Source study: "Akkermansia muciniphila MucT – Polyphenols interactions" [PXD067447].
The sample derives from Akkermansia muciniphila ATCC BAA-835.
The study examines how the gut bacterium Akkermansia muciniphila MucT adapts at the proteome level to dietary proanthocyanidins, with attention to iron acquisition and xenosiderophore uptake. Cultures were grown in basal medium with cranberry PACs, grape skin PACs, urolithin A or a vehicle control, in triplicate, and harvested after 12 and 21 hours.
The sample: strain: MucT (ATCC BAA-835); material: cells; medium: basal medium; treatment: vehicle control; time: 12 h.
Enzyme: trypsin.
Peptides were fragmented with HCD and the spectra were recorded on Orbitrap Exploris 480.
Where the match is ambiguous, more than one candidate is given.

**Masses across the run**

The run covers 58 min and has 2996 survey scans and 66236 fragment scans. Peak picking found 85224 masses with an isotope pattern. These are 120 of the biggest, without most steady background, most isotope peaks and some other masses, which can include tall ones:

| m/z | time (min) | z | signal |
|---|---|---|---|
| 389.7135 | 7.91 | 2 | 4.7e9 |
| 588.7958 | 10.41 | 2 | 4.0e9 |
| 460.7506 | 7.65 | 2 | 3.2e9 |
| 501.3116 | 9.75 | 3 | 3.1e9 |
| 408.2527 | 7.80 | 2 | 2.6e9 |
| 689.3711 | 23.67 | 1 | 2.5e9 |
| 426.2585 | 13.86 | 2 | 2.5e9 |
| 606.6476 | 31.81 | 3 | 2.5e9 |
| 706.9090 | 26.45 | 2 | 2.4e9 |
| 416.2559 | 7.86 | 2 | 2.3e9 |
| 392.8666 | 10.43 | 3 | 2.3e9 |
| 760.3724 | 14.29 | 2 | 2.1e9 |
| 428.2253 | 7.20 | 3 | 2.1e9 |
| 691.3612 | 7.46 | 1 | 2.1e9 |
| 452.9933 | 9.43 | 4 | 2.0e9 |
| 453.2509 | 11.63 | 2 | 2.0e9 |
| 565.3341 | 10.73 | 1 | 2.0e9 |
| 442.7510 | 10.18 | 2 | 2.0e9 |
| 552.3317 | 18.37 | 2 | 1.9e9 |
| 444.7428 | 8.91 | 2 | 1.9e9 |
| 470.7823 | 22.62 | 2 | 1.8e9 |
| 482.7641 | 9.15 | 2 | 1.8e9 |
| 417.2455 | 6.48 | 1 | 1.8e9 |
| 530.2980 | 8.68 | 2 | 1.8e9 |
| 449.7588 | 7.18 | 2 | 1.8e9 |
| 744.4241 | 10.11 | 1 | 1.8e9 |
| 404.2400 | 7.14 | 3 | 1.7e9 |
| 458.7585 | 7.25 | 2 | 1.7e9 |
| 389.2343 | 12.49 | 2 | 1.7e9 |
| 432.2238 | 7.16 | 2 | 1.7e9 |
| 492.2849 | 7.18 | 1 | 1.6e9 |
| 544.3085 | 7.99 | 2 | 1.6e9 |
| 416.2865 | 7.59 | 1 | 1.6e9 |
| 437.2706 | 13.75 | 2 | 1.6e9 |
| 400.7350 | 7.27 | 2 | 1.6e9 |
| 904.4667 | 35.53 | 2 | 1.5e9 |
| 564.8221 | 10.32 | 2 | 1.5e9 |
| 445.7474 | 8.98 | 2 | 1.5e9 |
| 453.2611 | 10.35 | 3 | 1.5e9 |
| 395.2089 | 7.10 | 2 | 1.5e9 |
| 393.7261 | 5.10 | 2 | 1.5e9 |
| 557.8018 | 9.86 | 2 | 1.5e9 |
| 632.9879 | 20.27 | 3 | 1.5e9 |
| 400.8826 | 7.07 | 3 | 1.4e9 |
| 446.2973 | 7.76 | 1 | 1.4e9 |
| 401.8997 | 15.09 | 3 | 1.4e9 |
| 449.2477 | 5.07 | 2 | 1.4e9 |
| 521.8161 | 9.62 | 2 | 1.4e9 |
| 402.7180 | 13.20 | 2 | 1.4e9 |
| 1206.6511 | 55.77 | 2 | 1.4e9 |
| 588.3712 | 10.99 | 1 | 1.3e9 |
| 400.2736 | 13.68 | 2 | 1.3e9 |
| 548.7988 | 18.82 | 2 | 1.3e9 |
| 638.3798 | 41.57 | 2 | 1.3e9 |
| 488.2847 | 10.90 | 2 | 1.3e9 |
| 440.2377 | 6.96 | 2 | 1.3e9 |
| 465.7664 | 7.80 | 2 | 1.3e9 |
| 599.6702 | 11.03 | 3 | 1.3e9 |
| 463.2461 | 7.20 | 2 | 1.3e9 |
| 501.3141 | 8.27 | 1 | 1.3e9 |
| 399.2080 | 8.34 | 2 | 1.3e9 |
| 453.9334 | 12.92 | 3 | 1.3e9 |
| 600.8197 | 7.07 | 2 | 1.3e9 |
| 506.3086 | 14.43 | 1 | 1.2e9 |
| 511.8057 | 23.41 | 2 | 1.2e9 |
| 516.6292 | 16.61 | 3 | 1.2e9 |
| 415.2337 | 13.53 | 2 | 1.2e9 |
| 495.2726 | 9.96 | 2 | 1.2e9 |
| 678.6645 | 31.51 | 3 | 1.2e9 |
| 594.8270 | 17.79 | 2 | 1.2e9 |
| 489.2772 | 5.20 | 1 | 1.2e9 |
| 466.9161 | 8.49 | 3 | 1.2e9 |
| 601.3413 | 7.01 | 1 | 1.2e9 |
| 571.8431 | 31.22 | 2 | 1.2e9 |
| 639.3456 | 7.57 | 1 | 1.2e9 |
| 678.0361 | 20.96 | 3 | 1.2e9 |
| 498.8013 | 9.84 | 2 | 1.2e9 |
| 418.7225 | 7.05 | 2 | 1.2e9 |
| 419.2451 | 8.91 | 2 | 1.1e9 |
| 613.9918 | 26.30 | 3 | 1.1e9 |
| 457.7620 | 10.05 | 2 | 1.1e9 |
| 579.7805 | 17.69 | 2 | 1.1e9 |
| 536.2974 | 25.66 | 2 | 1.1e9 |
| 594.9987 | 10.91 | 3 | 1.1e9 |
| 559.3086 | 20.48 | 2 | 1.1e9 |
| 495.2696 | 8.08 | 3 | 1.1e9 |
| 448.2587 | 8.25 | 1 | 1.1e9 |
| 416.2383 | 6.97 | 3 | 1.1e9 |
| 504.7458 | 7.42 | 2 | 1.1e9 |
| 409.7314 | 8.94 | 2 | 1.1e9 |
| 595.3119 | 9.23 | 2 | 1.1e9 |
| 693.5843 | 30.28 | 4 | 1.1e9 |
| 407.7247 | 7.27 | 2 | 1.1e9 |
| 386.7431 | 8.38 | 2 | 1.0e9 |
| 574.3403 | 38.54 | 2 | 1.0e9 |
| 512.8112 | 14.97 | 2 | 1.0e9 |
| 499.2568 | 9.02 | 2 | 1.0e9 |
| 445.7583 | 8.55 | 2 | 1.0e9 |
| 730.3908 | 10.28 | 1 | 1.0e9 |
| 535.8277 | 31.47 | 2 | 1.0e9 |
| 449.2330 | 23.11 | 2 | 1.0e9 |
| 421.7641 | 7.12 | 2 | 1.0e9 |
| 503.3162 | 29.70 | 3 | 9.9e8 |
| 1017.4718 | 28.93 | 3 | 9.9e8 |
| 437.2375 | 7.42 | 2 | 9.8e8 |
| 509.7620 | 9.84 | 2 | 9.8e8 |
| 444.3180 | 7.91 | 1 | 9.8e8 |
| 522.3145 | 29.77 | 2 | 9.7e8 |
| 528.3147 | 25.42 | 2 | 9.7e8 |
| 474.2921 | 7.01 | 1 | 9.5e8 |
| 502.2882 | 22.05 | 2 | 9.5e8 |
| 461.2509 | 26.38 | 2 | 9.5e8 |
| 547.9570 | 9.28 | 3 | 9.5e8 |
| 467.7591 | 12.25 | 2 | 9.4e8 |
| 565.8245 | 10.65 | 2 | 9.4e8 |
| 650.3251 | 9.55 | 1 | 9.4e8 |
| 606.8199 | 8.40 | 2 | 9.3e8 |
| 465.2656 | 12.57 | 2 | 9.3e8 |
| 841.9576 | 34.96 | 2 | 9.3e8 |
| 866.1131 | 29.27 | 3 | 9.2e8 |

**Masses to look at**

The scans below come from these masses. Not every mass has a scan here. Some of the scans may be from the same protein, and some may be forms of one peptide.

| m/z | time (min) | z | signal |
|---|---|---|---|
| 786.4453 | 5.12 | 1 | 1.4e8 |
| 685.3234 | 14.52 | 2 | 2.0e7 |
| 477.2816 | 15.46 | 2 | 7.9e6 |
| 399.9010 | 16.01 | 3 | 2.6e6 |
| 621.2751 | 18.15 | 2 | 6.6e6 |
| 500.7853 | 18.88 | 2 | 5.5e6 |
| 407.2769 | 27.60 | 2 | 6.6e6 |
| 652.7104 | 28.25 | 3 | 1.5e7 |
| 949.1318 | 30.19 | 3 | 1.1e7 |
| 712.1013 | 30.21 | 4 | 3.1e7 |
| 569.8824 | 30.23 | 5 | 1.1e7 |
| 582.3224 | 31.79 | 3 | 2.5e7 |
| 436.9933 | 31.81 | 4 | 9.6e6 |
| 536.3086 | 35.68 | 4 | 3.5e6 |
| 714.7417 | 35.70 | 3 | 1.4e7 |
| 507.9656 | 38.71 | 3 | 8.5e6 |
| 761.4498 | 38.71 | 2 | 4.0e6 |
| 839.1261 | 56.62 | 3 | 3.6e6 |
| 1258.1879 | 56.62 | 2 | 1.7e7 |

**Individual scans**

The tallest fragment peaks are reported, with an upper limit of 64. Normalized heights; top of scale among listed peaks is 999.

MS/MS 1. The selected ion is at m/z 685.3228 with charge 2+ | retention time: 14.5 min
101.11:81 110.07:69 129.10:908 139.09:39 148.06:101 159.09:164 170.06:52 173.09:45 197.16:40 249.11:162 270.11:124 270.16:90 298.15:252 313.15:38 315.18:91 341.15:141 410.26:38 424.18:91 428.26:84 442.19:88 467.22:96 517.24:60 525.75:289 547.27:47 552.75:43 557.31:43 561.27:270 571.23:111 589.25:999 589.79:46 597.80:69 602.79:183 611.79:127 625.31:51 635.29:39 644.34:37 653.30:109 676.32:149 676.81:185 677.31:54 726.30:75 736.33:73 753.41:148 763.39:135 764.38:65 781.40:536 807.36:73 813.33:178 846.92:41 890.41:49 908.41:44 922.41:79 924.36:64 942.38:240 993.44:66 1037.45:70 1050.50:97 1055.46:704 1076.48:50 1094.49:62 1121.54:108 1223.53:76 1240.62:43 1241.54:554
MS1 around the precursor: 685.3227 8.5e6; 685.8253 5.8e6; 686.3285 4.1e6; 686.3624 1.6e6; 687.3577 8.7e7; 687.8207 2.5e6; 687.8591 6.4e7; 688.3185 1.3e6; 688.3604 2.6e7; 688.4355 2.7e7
Fragment annotation: [(148.06, "y1"), (249.11, "y2"), (589.25, "y6"), (726.30, "y7"), (813.33, "y8"), (942.38, "y9"), (1055.46, "y10"), (1241.54, "y11"), (315.18, "b2"), (428.26, "b3"), (557.31, "b4"), (644.34, "b5"), (781.40, "b6"), (1050.50, "b9"), (525.75, "b9++"), (1121.54, "b10"), (561.27, "b10++"), (611.79, "b11++"), (571.23, "y6-H2O"), (1037.45, "y10-H2O"), (1223.53, "y11-H2O"), (298.15, "b2-NH3"), (410.26, "b3-H2O"), (763.39, "b6-H2O"), (764.38, "b6-NH3"), (517.24, "b9-NH3++"), (552.75, "b10-NH3++"), (602.79, "b11-H2O++"), (101.11, "a1"), (753.41, "a6"), (676.32, "precursor-H2O++"), (676.81, "precursor-NH3++"), (173.09, "int AT"), (270.11, "int PGD"), (341.15, "int PGDA"), (442.19, "int PGDAT"), (467.22, "int LESH"), (110.07, "Imm-H"), (159.09, "Imm-W")]
Call: KWLESHPGDATE (firm)

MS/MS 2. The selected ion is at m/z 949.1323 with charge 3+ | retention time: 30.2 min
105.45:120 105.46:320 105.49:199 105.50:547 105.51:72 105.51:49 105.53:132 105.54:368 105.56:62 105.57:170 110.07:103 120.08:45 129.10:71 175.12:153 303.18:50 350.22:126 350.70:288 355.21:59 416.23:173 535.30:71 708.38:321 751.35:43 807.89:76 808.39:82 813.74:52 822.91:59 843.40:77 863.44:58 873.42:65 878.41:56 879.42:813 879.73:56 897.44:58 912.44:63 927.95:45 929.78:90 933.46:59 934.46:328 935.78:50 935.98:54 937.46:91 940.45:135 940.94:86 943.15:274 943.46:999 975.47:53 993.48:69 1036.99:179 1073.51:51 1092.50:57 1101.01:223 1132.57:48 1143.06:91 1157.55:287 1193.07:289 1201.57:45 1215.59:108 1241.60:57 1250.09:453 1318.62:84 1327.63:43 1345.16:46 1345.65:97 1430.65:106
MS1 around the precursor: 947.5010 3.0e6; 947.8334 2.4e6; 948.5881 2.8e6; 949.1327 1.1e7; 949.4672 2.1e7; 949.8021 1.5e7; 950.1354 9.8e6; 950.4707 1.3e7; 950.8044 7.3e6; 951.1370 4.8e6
Fragment annotation: [(175.12, "y1"), (416.23, "y4"), (350.70, "y6++"), (708.38, "y13++"), (822.91, "y15++"), (975.47, "b9"), (1201.57, "b11"), (1430.65, "b13"), (751.35, "b14++"), (807.89, "b15++"), (843.40, "b16++"), (943.46, "b18++"), (1073.51, "b20++"), (1215.59, "b22++"), (1143.06, "y21-NH3++"), (878.41, "b17-NH3++"), (934.46, "b18-H2O++"), (1327.63, "b25-NH3++"), (110.07, "Imm-H"), (120.08, "Imm-F"), (808.39, "b15++ 13C")]
Call: TGFTHGAFRPENDALASLMEQRPGSR (good)

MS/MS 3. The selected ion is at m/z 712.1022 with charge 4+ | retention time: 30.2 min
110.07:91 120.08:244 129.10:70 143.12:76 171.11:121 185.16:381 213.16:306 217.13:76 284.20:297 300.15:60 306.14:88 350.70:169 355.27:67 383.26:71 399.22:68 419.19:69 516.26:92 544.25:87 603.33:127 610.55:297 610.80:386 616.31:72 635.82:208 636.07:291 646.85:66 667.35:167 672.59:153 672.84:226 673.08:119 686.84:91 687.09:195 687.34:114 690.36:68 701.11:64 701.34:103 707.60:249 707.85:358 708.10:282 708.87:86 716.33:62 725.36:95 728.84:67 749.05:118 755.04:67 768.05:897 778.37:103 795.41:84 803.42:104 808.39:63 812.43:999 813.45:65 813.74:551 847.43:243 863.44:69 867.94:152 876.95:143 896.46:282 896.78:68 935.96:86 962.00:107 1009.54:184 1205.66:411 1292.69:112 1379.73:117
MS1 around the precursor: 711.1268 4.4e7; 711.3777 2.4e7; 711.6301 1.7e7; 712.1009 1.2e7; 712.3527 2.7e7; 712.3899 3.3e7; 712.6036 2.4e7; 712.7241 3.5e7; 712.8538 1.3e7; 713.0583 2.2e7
Fragment annotation: [(350.70, "y6++"), (616.31, "y11++"), (935.96, "y17++"), (725.36, "y19+++"), (749.05, "y20+++"), (768.05, "y21+++"), (813.74, "y22+++"), (847.43, "y23+++"), (635.82, "y23++++"), (896.46, "y24+++"), (672.59, "y24++++"), (686.84, "y25++++"), (306.14, "b3"), (544.25, "b5"), (516.26, "a5"), (707.60, "precursor-H2O++++"), (707.85, "precursor-NH3++++"), (300.15, "int DAL"), (110.07, "Imm-H"), (120.08, "Imm-F"), (636.07, "y23++++ 13C"), (672.84, "y24++++ 13C"), (687.09, "y25++++ 13C"), (687.34, "y25++++ 13C2"), (708.10, "precursor-NH3++++ 13C")]
Call: TGFTHGAFRPENDALASLMEQRPGSR (good)
Likely also present: IVAVEPFSSPVLTQGTAGPHK, 3+, precursor 712.39. Ions: b2 213.16, b3 284.20, b4 383.26, y7 667.35, y8 795.41, y10 1009.54, y12 1205.66, y13 1292.69, y14 1379.73

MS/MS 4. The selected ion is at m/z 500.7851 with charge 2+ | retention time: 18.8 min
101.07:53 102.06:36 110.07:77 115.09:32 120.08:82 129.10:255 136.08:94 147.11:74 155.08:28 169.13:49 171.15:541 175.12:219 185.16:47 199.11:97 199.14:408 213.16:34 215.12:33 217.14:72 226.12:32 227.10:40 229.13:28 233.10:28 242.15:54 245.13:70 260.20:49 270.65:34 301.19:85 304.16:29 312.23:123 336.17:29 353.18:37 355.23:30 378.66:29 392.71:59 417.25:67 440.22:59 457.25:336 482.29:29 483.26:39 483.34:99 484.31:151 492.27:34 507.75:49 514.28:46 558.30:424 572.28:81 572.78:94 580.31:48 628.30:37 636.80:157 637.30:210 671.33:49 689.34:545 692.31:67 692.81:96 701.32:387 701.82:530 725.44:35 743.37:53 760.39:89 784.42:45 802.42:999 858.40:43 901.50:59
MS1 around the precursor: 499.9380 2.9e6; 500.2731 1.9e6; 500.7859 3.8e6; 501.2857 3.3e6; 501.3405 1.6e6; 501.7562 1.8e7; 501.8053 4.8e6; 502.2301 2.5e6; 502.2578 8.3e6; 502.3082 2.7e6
Fragment annotation: [(175.12, "y1"), (457.25, "y4"), (229.13, "y4++"), (558.30, "y5"), (689.34, "y6"), (802.42, "y7"), (901.50, "y8"), (199.14, "b2"), (312.23, "b3"), (440.22, "y4-NH3"), (270.65, "y5-H2O++"), (671.33, "y6-H2O"), (336.17, "y6-H2O++"), (784.42, "y7-H2O"), (392.71, "y7-H2O++"), (171.15, "a2"), (492.27, "precursor-NH3++"), (185.16, "int VL-CO"), (199.11, "int TP"), (213.16, "int VL"), (217.14, "int LM-CO"), (226.12, "int PQ"), (233.10, "int MT"), (245.13, "int LM"), (101.07, "Imm-Q")]
Call: VVLMTPQGR (firm)

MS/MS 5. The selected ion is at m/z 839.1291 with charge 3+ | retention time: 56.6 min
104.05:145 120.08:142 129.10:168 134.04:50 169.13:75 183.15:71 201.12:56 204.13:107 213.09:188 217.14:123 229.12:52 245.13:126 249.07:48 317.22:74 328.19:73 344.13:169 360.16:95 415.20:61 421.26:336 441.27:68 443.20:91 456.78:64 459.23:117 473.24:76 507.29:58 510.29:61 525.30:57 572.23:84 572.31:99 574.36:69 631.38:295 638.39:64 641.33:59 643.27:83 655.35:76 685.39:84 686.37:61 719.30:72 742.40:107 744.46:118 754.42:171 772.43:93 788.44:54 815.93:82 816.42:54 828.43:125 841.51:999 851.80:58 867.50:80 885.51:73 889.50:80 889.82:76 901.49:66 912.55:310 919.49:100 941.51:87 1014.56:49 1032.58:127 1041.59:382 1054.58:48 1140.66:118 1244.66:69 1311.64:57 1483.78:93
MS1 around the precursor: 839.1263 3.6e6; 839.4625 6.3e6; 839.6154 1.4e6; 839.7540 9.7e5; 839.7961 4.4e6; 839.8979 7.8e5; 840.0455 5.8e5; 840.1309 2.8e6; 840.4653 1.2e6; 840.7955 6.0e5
Fragment annotation: [(204.13, "y2"), (317.22, "y3"), (574.36, "y6"), (631.38, "y7"), (744.46, "y8"), (841.51, "y9"), (421.26, "y9++"), (912.55, "y10"), (456.78, "y10++"), (1041.59, "y11"), (1140.66, "y12"), (1483.78, "y15"), (742.40, "y15++"), (815.93, "y16++"), (245.13, "b2"), (473.24, "b4"), (572.31, "b5"), (685.39, "b6"), (772.43, "b7"), (885.51, "b8"), (1032.58, "b9"), (1244.66, "b11"), (129.10, "y1-H2O"), (754.42, "b7-H2O"), (867.50, "b8-H2O"), (1014.56, "b9-H2O"), (217.14, "a2"), (201.12, "int LS"), (213.09, "int PD"), (229.12, "int ID"), (328.19, "int IDV"), (344.13, "int PDM"), (360.16, "int MID"), (441.27, "int IDVL"), (443.20, "int PDMV"), (459.23, "int MIDV"), (525.30, "int PLGGSI"), (643.27, "int PDMVEA"), (104.05, "Imm-M"), (120.08, "Imm-F")]
Call: LMIDVLSLFPDMVEAPLGGSILGK (good)

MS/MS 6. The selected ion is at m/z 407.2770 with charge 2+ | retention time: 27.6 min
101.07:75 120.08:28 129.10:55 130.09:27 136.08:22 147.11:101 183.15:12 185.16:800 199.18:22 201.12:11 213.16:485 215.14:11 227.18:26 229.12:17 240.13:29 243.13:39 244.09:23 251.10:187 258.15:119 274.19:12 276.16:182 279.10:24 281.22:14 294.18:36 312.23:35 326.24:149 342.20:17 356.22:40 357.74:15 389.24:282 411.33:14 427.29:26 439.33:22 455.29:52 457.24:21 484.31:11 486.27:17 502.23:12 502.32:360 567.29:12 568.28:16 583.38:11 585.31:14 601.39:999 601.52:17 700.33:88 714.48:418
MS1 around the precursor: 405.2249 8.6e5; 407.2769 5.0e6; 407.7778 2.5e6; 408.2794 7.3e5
Fragment annotation: [(147.11, "y1"), (276.16, "y2"), (389.24, "y3"), (502.32, "y4"), (601.39, "y5"), (714.48, "y6"), (357.74, "y6++"), (213.16, "b2"), (312.23, "b3"), (129.10, "y1-H2O"), (130.09, "y1-NH3"), (258.15, "y2-H2O"), (484.31, "y4-H2O"), (583.38, "y5-H2O"), (185.16, "a2"), (199.18, "int LL-CO"), (215.14, "int LE-CO"), (227.18, "int LL"), (243.13, "int LE"), (326.24, "int LVL"), (356.22, "int LLE"), (439.33, "int LVLL"), (455.29, "int VLLE")]
Call: VLVLLEK (firm)

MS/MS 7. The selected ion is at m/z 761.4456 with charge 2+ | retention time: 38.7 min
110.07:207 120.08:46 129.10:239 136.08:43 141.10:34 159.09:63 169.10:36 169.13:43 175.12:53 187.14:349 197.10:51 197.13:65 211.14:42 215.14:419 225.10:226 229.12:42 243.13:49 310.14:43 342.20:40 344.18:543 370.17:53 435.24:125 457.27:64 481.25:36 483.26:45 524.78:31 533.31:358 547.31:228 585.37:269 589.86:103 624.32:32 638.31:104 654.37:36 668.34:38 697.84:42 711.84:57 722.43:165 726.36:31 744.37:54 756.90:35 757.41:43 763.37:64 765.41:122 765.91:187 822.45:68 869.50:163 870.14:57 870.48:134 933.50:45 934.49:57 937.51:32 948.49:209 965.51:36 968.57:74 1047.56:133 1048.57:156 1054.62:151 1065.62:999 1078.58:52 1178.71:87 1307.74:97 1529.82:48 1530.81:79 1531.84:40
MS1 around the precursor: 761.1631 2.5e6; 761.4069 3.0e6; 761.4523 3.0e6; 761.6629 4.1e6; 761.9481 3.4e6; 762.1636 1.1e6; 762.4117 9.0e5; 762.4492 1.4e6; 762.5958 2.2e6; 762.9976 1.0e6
Fragment annotation: [(175.12, "y1"), (585.37, "y5"), (722.43, "y6"), (869.50, "y7"), (968.57, "y8"), (1065.62, "y9"), (533.31, "y9++"), (1178.71, "y10"), (589.86, "y10++"), (1307.74, "y11"), (654.37, "y11++"), (215.14, "b2"), (344.18, "b3"), (457.27, "b4"), (937.51, "b8"), (197.13, "b2-H2O"), (187.14, "a2"), (211.14, "int LP"), (243.13, "int LE"), (110.07, "Imm-H"), (120.08, "Imm-F")]
Call: TLELPVFHPLLSR (firm)

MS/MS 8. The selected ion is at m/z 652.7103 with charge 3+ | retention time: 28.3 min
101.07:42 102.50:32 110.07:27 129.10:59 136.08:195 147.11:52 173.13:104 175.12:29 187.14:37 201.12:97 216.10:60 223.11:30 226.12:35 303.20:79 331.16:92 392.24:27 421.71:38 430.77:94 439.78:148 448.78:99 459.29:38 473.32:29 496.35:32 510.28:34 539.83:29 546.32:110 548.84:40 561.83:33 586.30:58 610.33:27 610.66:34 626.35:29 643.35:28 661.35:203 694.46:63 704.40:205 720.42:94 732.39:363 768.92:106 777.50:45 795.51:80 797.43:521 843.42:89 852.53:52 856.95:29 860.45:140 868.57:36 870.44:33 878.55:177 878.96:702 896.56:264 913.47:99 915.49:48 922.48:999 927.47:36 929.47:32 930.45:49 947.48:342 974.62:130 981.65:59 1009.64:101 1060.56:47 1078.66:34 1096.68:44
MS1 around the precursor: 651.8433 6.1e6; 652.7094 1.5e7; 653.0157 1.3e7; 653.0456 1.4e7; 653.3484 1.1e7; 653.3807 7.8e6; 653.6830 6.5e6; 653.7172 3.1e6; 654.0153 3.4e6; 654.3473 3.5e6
Fragment annotation: [(147.11, "y1"), (303.20, "y3"), (459.29, "y5"), (546.32, "y6"), (661.35, "y7"), (732.39, "y8"), (860.45, "y9"), (947.48, "y10"), (1060.56, "y11"), (694.46, "b6"), (795.51, "b7"), (896.56, "b8"), (448.78, "b8++"), (1009.64, "b9"), (1096.68, "b10"), (548.84, "b10++"), (129.10, "y1-H2O"), (843.42, "y9-NH3"), (929.47, "y10-H2O"), (930.45, "y10-NH3"), (777.50, "b7-H2O"), (878.55, "b8-H2O"), (439.78, "b8-H2O++"), (1078.66, "b10-H2O"), (539.83, "b10-H2O++"), (768.92, "b15-H2O++"), (868.57, "a8"), (981.65, "a9"), (173.13, "int LS-CO"), (201.12, "int LS"), (216.10, "int SQ"), (101.07, "Imm-Q")]
Call: LLRIPTTTLSQADSGVGVK (firm)

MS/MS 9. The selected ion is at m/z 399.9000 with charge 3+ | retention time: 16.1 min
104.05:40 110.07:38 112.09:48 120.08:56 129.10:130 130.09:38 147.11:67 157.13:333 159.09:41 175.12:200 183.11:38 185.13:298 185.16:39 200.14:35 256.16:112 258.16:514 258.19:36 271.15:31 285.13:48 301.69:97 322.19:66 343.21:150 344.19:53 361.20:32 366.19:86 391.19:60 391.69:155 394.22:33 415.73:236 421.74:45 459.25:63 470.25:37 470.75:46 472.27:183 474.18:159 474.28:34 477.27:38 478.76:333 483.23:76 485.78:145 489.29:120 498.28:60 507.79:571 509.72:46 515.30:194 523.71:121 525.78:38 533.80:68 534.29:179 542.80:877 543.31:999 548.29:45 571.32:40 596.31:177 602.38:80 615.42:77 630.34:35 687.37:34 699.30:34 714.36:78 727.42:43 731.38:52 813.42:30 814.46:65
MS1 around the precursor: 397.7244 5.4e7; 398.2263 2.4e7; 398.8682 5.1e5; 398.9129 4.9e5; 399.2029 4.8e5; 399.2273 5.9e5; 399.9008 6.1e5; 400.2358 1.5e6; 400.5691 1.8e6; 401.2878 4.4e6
Fragment annotation: [(147.11, "y1"), (489.29, "y3"), (602.38, "y4"), (301.69, "y4++"), (814.46, "y6"), (485.78, "y7++"), (542.80, "y8++"), (596.31, "b5"), (129.10, "y1-H2O"), (130.09, "y1-NH3"), (472.27, "y3-NH3"), (477.27, "y7-NH3++"), (533.80, "y8-H2O++"), (534.29, "y8-NH3++"), (200.14, "a2"), (394.22, "precursor-NH3+++"), (483.23, "int NRPD"), (112.09, "Imm-R-NH3"), (159.09, "Imm-W"), (543.31, "y8++ 13C")]
Call: LNRPDLWRK (firm)

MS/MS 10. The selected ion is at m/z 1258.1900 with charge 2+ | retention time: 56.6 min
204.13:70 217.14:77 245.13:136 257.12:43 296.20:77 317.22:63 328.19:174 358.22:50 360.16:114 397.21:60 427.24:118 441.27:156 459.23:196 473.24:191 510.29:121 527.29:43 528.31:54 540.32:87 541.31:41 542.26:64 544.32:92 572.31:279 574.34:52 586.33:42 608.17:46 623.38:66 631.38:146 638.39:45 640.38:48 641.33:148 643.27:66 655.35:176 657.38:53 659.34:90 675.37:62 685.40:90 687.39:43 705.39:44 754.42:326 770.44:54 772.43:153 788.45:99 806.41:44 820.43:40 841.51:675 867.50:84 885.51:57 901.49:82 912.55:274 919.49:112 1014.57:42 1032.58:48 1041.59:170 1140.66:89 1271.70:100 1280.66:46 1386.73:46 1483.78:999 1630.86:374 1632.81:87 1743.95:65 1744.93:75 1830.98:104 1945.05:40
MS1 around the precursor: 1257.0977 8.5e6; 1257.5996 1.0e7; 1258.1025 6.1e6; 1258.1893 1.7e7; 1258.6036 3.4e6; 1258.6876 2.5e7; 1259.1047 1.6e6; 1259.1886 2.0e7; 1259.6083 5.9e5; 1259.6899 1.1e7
The same neutral mass as scan 5, at another charge and at about the same time. Shared peaks include that scan's y2, y3, y7, y9, y10, y11, y12 and y15.
Fragment annotation: [(204.13, "y2"), (317.22, "y3"), (631.38, "y7"), (841.51, "y9"), (912.55, "y10"), (1041.59, "y11"), (1140.66, "y12"), (1271.70, "y13"), (1386.73, "y14"), (1483.78, "y15"), (1630.86, "y16"), (1743.95, "y17"), (1830.98, "y18"), (245.13, "b2"), (358.22, "b3"), (473.24, "b4"), (572.31, "b5"), (685.40, "b6"), (772.43, "b7"), (885.51, "b8"), (1032.58, "b9"), (754.42, "b7-H2O"), (867.50, "b8-H2O"), (1014.57, "b9-H2O"), (217.14, "a2"), (544.32, "a5"), (328.19, "int IDV"), (360.16, "int MID"), (397.21, "int VEAP"), (441.27, "int IDVL"), (459.23, "int MIDV")]
Call: LMIDVLSLFPDMVEAPLGGSILGK (good)

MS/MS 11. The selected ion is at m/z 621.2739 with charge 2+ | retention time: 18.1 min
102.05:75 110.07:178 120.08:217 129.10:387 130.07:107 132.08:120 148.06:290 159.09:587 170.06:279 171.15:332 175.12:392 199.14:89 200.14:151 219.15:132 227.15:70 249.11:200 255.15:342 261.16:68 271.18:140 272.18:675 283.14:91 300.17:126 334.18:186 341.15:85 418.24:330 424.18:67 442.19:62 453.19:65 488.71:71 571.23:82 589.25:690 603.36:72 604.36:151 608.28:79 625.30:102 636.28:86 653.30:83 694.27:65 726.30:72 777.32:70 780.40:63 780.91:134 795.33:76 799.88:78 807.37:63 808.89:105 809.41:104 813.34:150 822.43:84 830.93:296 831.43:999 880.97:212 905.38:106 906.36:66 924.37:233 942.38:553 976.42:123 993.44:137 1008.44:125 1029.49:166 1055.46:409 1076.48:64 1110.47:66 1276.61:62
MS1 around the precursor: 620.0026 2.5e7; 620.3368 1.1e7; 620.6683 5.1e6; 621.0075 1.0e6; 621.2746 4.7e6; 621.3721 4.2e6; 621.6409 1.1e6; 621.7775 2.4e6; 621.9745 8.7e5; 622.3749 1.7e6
Compared with scan 1, this peptide measures about 128.10 Da lighter. The peaks in common include that scan's y1, y2, y6, y7, y8, y9 and y10. Shifted by that mass: that scan's b3 to 300.17 (b2 here), b6 to 653.30 (b5 here), b10 to 993.44 (b9 here).
Fragment annotation: [(148.06, "y1"), (249.11, "y2"), (589.25, "y6"), (726.30, "y7"), (813.34, "y8"), (942.38, "y9"), (1055.46, "y10"), (300.17, "b2"), (653.30, "b5"), (807.37, "b7"), (993.44, "b9"), (571.23, "y6-H2O"), (795.33, "y8-H2O"), (924.37, "y9-H2O"), (1076.48, "b10-H2O"), (272.18, "a2"), (341.15, "int PGDA"), (442.19, "int PGDAT"), (102.05, "Imm-E"), (110.07, "Imm-H"), (159.09, "Imm-W")]
Call: WLESHPGDATE (firm)

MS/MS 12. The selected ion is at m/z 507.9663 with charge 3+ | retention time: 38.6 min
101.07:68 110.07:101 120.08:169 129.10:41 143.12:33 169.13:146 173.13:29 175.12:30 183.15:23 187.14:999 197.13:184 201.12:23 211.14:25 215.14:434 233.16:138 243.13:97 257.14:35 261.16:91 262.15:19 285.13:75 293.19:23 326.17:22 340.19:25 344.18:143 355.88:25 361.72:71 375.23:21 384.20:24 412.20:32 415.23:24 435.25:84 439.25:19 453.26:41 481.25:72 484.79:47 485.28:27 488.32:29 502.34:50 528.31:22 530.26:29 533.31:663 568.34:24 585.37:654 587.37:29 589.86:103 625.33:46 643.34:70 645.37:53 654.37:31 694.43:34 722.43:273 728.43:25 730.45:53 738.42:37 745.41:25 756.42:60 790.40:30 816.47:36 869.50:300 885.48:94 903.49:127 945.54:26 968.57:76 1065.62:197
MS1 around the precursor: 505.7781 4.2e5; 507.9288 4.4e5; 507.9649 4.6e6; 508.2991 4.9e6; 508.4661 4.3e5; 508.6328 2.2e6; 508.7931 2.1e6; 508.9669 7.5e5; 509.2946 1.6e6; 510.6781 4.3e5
The same neutral mass as scan 7, in a different charge state and at about the same time. Shared peaks include that scan's y5, y6, y7, y8, y9, y9++, y10++ and y11++.
Fragment annotation: [(175.12, "y1"), (262.15, "y2"), (375.23, "y3"), (488.32, "y4"), (585.37, "y5"), (293.19, "y5++"), (722.43, "y6"), (361.72, "y6++"), (869.50, "y7"), (435.25, "y7++"), (968.57, "y8"), (484.79, "y8++"), (1065.62, "y9"), (533.31, "y9++"), (589.86, "y10++"), (654.37, "y11++"), (215.14, "b2"), (344.18, "b3"), (568.34, "y5-NH3"), (645.37, "y11-H2O++"), (197.13, "b2-H2O"), (326.17, "b3-H2O"), (439.25, "b4-H2O"), (187.14, "a2"), (173.13, "int LS-CO"), (183.15, "int LP-CO"), (201.12, "int LS"), (211.14, "int LP"), (243.13, "int LE"), (257.14, "int FH-CO"), (285.13, "int FH"), (340.19, "int ELP"), (384.20, "int VFH"), (481.25, "int PVFH"), (110.07, "Imm-H"), (120.08, "Imm-F")]
Call: TLELPVFHPLLSR (firm)

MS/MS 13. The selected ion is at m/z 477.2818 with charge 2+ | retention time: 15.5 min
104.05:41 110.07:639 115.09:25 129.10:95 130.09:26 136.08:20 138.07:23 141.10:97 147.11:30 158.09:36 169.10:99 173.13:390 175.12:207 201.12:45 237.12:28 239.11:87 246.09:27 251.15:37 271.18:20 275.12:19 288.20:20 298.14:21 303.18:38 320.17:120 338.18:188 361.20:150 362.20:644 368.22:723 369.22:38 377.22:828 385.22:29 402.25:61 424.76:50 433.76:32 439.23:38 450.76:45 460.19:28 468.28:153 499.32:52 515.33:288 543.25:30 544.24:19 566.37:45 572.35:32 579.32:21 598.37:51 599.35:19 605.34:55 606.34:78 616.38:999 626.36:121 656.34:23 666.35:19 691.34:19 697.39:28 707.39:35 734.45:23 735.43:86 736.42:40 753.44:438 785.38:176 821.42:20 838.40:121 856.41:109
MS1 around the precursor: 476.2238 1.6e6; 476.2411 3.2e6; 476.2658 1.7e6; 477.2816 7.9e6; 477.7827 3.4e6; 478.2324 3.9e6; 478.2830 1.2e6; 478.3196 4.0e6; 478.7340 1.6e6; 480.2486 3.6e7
Fragment annotation: [(175.12, "y1"), (288.20, "y2"), (402.25, "y3"), (515.33, "y4"), (616.38, "y5"), (753.44, "y6"), (377.22, "y6++"), (433.76, "y7++"), (201.12, "b2"), (338.18, "b3"), (439.23, "b4"), (666.35, "b6"), (158.09, "y1-NH3"), (271.18, "y2-NH3"), (385.22, "y3-NH3"), (598.37, "y5-H2O"), (599.35, "y5-NH3"), (735.43, "y6-H2O"), (368.22, "y6-H2O++"), (424.76, "y7-H2O++"), (320.17, "b3-H2O"), (173.13, "a2"), (468.28, "precursor-H2O++"), (239.11, "int HT"), (251.15, "int LH"), (110.07, "Imm-H")]
Call: SLHTLNIR (firm)

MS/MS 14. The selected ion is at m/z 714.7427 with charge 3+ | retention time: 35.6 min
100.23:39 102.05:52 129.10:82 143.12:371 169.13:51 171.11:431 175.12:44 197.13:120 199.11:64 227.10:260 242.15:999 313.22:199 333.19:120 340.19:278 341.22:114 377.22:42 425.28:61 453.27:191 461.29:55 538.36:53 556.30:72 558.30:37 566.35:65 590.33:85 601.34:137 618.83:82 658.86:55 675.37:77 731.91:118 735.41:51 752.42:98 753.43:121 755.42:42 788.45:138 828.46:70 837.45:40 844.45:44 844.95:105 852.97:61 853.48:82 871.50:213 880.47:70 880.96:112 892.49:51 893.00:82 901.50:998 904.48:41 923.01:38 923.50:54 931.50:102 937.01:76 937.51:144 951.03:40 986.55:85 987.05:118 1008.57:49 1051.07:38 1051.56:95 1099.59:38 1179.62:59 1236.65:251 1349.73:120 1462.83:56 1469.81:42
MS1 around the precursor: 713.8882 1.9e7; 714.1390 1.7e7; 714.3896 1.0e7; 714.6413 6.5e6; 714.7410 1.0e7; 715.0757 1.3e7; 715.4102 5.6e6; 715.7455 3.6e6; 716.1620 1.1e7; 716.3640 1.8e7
Fragment annotation: [(333.19, "y2"), (461.29, "y3"), (590.33, "y4"), (871.50, "y7"), (1008.57, "y8"), (1179.62, "y10"), (1236.65, "y11"), (618.83, "y11++"), (1349.73, "y12"), (675.37, "y12++"), (1462.83, "y13"), (731.91, "y13++"), (788.45, "y14++"), (852.97, "y15++"), (901.50, "y16++"), (951.03, "y17++"), (986.55, "y18++"), (171.11, "b2"), (242.15, "b3"), (341.22, "b4"), (129.10, "y1-H2O"), (844.45, "y15-NH3++"), (892.49, "y16-H2O++"), (893.00, "y16-NH3++"), (143.12, "a2"), (313.22, "a4"), (169.13, "int VP-CO"), (197.13, "int VP"), (199.11, "int PE-CO"), (227.10, "int PE"), (340.19, "int PEI"), (453.27, "int PEIL"), (566.35, "int PEILL"), (102.05, "Imm-E"), (853.48, "y15++ 13C"), (987.05, "y18++ 13C")]
Call: GLAVPEILLGGNHPAIEKWK (firm)

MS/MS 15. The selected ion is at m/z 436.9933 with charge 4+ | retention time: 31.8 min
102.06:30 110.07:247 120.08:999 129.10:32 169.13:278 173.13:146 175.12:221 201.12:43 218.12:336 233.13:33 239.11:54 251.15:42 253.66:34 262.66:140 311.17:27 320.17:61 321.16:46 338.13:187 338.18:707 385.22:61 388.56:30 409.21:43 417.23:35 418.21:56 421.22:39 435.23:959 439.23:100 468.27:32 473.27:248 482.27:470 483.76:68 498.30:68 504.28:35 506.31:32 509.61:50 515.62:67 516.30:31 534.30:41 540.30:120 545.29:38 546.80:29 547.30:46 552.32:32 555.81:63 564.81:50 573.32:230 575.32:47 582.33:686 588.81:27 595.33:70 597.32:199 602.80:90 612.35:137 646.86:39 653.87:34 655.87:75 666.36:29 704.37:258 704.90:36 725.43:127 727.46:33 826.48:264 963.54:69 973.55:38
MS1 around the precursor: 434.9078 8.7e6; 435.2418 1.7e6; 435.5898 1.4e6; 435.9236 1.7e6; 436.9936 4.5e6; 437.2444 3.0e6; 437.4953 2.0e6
Relative to scan 13, the neutral mass is about 791.40 Da heavier. The peaks in common include that scan's b2, b3, b4, b6 and y1.
Fragment annotation: [(175.12, "y1"), (435.23, "y3"), (218.12, "y3++"), (483.76, "y7++"), (540.30, "y8++"), (597.32, "y9++"), (653.87, "y10++"), (515.62, "y12+++"), (201.12, "b2"), (338.18, "b3"), (439.23, "b4"), (552.32, "b5"), (666.36, "b6"), (468.27, "b8++"), (582.33, "b10++"), (388.56, "b10+++"), (655.87, "b11++"), (321.16, "y2-NH3"), (417.23, "y3-H2O"), (418.21, "y3-NH3"), (588.81, "y9-NH3++"), (320.17, "b3-H2O"), (421.22, "b4-H2O"), (534.30, "b5-H2O"), (516.30, "b9-NH3++"), (573.32, "b10-H2O++"), (646.86, "b11-H2O++"), (173.13, "a2"), (239.11, "int HT"), (251.15, "int LH"), (385.22, "int RLD"), (498.30, "int IRLD"), (110.07, "Imm-H"), (120.08, "Imm-F")]
Call: SLHTLNIRLDFPYR (firm)

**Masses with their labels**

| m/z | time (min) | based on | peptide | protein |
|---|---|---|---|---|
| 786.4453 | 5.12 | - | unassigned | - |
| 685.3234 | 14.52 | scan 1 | KWLESHPGDATE | trmD |
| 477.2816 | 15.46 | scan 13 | SLHTLNIR | 3-dehydroquinate synthase (B2UPX3) |
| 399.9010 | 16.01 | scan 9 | LNRPDLWRK | trmD |
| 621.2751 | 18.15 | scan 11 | WLESHPGDATE | trmD |
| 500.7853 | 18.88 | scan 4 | VVLMTPQGR | trmD |
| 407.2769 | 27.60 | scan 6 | VLVLLEK | 3-dehydroquinate synthase (B2UPX3) |
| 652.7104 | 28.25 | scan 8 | LLRIPTTTLSQADSGVGVK | 3-dehydroquinate synthase (B2UPX3) |
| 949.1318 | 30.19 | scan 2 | TGFTHGAFRPENDALASLMEQRPGSR | 3-dehydroquinate synthase (B2UPX3) |
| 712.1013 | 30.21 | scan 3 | TGFTHGAFRPENDALASLMEQRPGSR | 3-dehydroquinate synthase (B2UPX3) |
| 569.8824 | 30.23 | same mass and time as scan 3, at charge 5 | TGFTHGAFRPENDALASLMEQRPGSR | 3-dehydroquinate synthase (B2UPX3) |
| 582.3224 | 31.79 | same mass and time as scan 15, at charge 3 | SLHTLNIRLDFPYR | 3-dehydroquinate synthase (B2UPX3) |
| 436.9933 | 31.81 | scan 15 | SLHTLNIRLDFPYR | 3-dehydroquinate synthase (B2UPX3) |
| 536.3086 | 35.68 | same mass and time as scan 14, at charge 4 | GLAVPEILLGGNHPAIEKWK | trmD |
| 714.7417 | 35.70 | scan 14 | GLAVPEILLGGNHPAIEKWK | trmD |
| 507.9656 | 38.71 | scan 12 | TLELPVFHPLLSR | 3-dehydroquinate synthase (B2UPX3) |
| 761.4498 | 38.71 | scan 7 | TLELPVFHPLLSR | 3-dehydroquinate synthase (B2UPX3) |
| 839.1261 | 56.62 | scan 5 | LMIDVLSLFPDMVEAPLGGSILGK | trmD |
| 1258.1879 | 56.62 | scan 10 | LMIDVLSLFPDMVEAPLGGSILGK | trmD |

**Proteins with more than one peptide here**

- Scans 1, 4, 5, 9, 10, 11 and 14: 6 peptides of tRNA (guanine-N(1)-)-methyltransferase (trmD, B2UMD8). These scans cover residues 5-28, 85-93, 191-210 and 220-239 of its 239 residues.
- Scans 2, 3, 6, 7, 8, 12, 13 and 15: 6 peptides of 3-dehydroquinate synthase (Amuc_0671, B2UPX3). These scans cover residues 2-48, 136-154 and 312-324 of its 387 residues.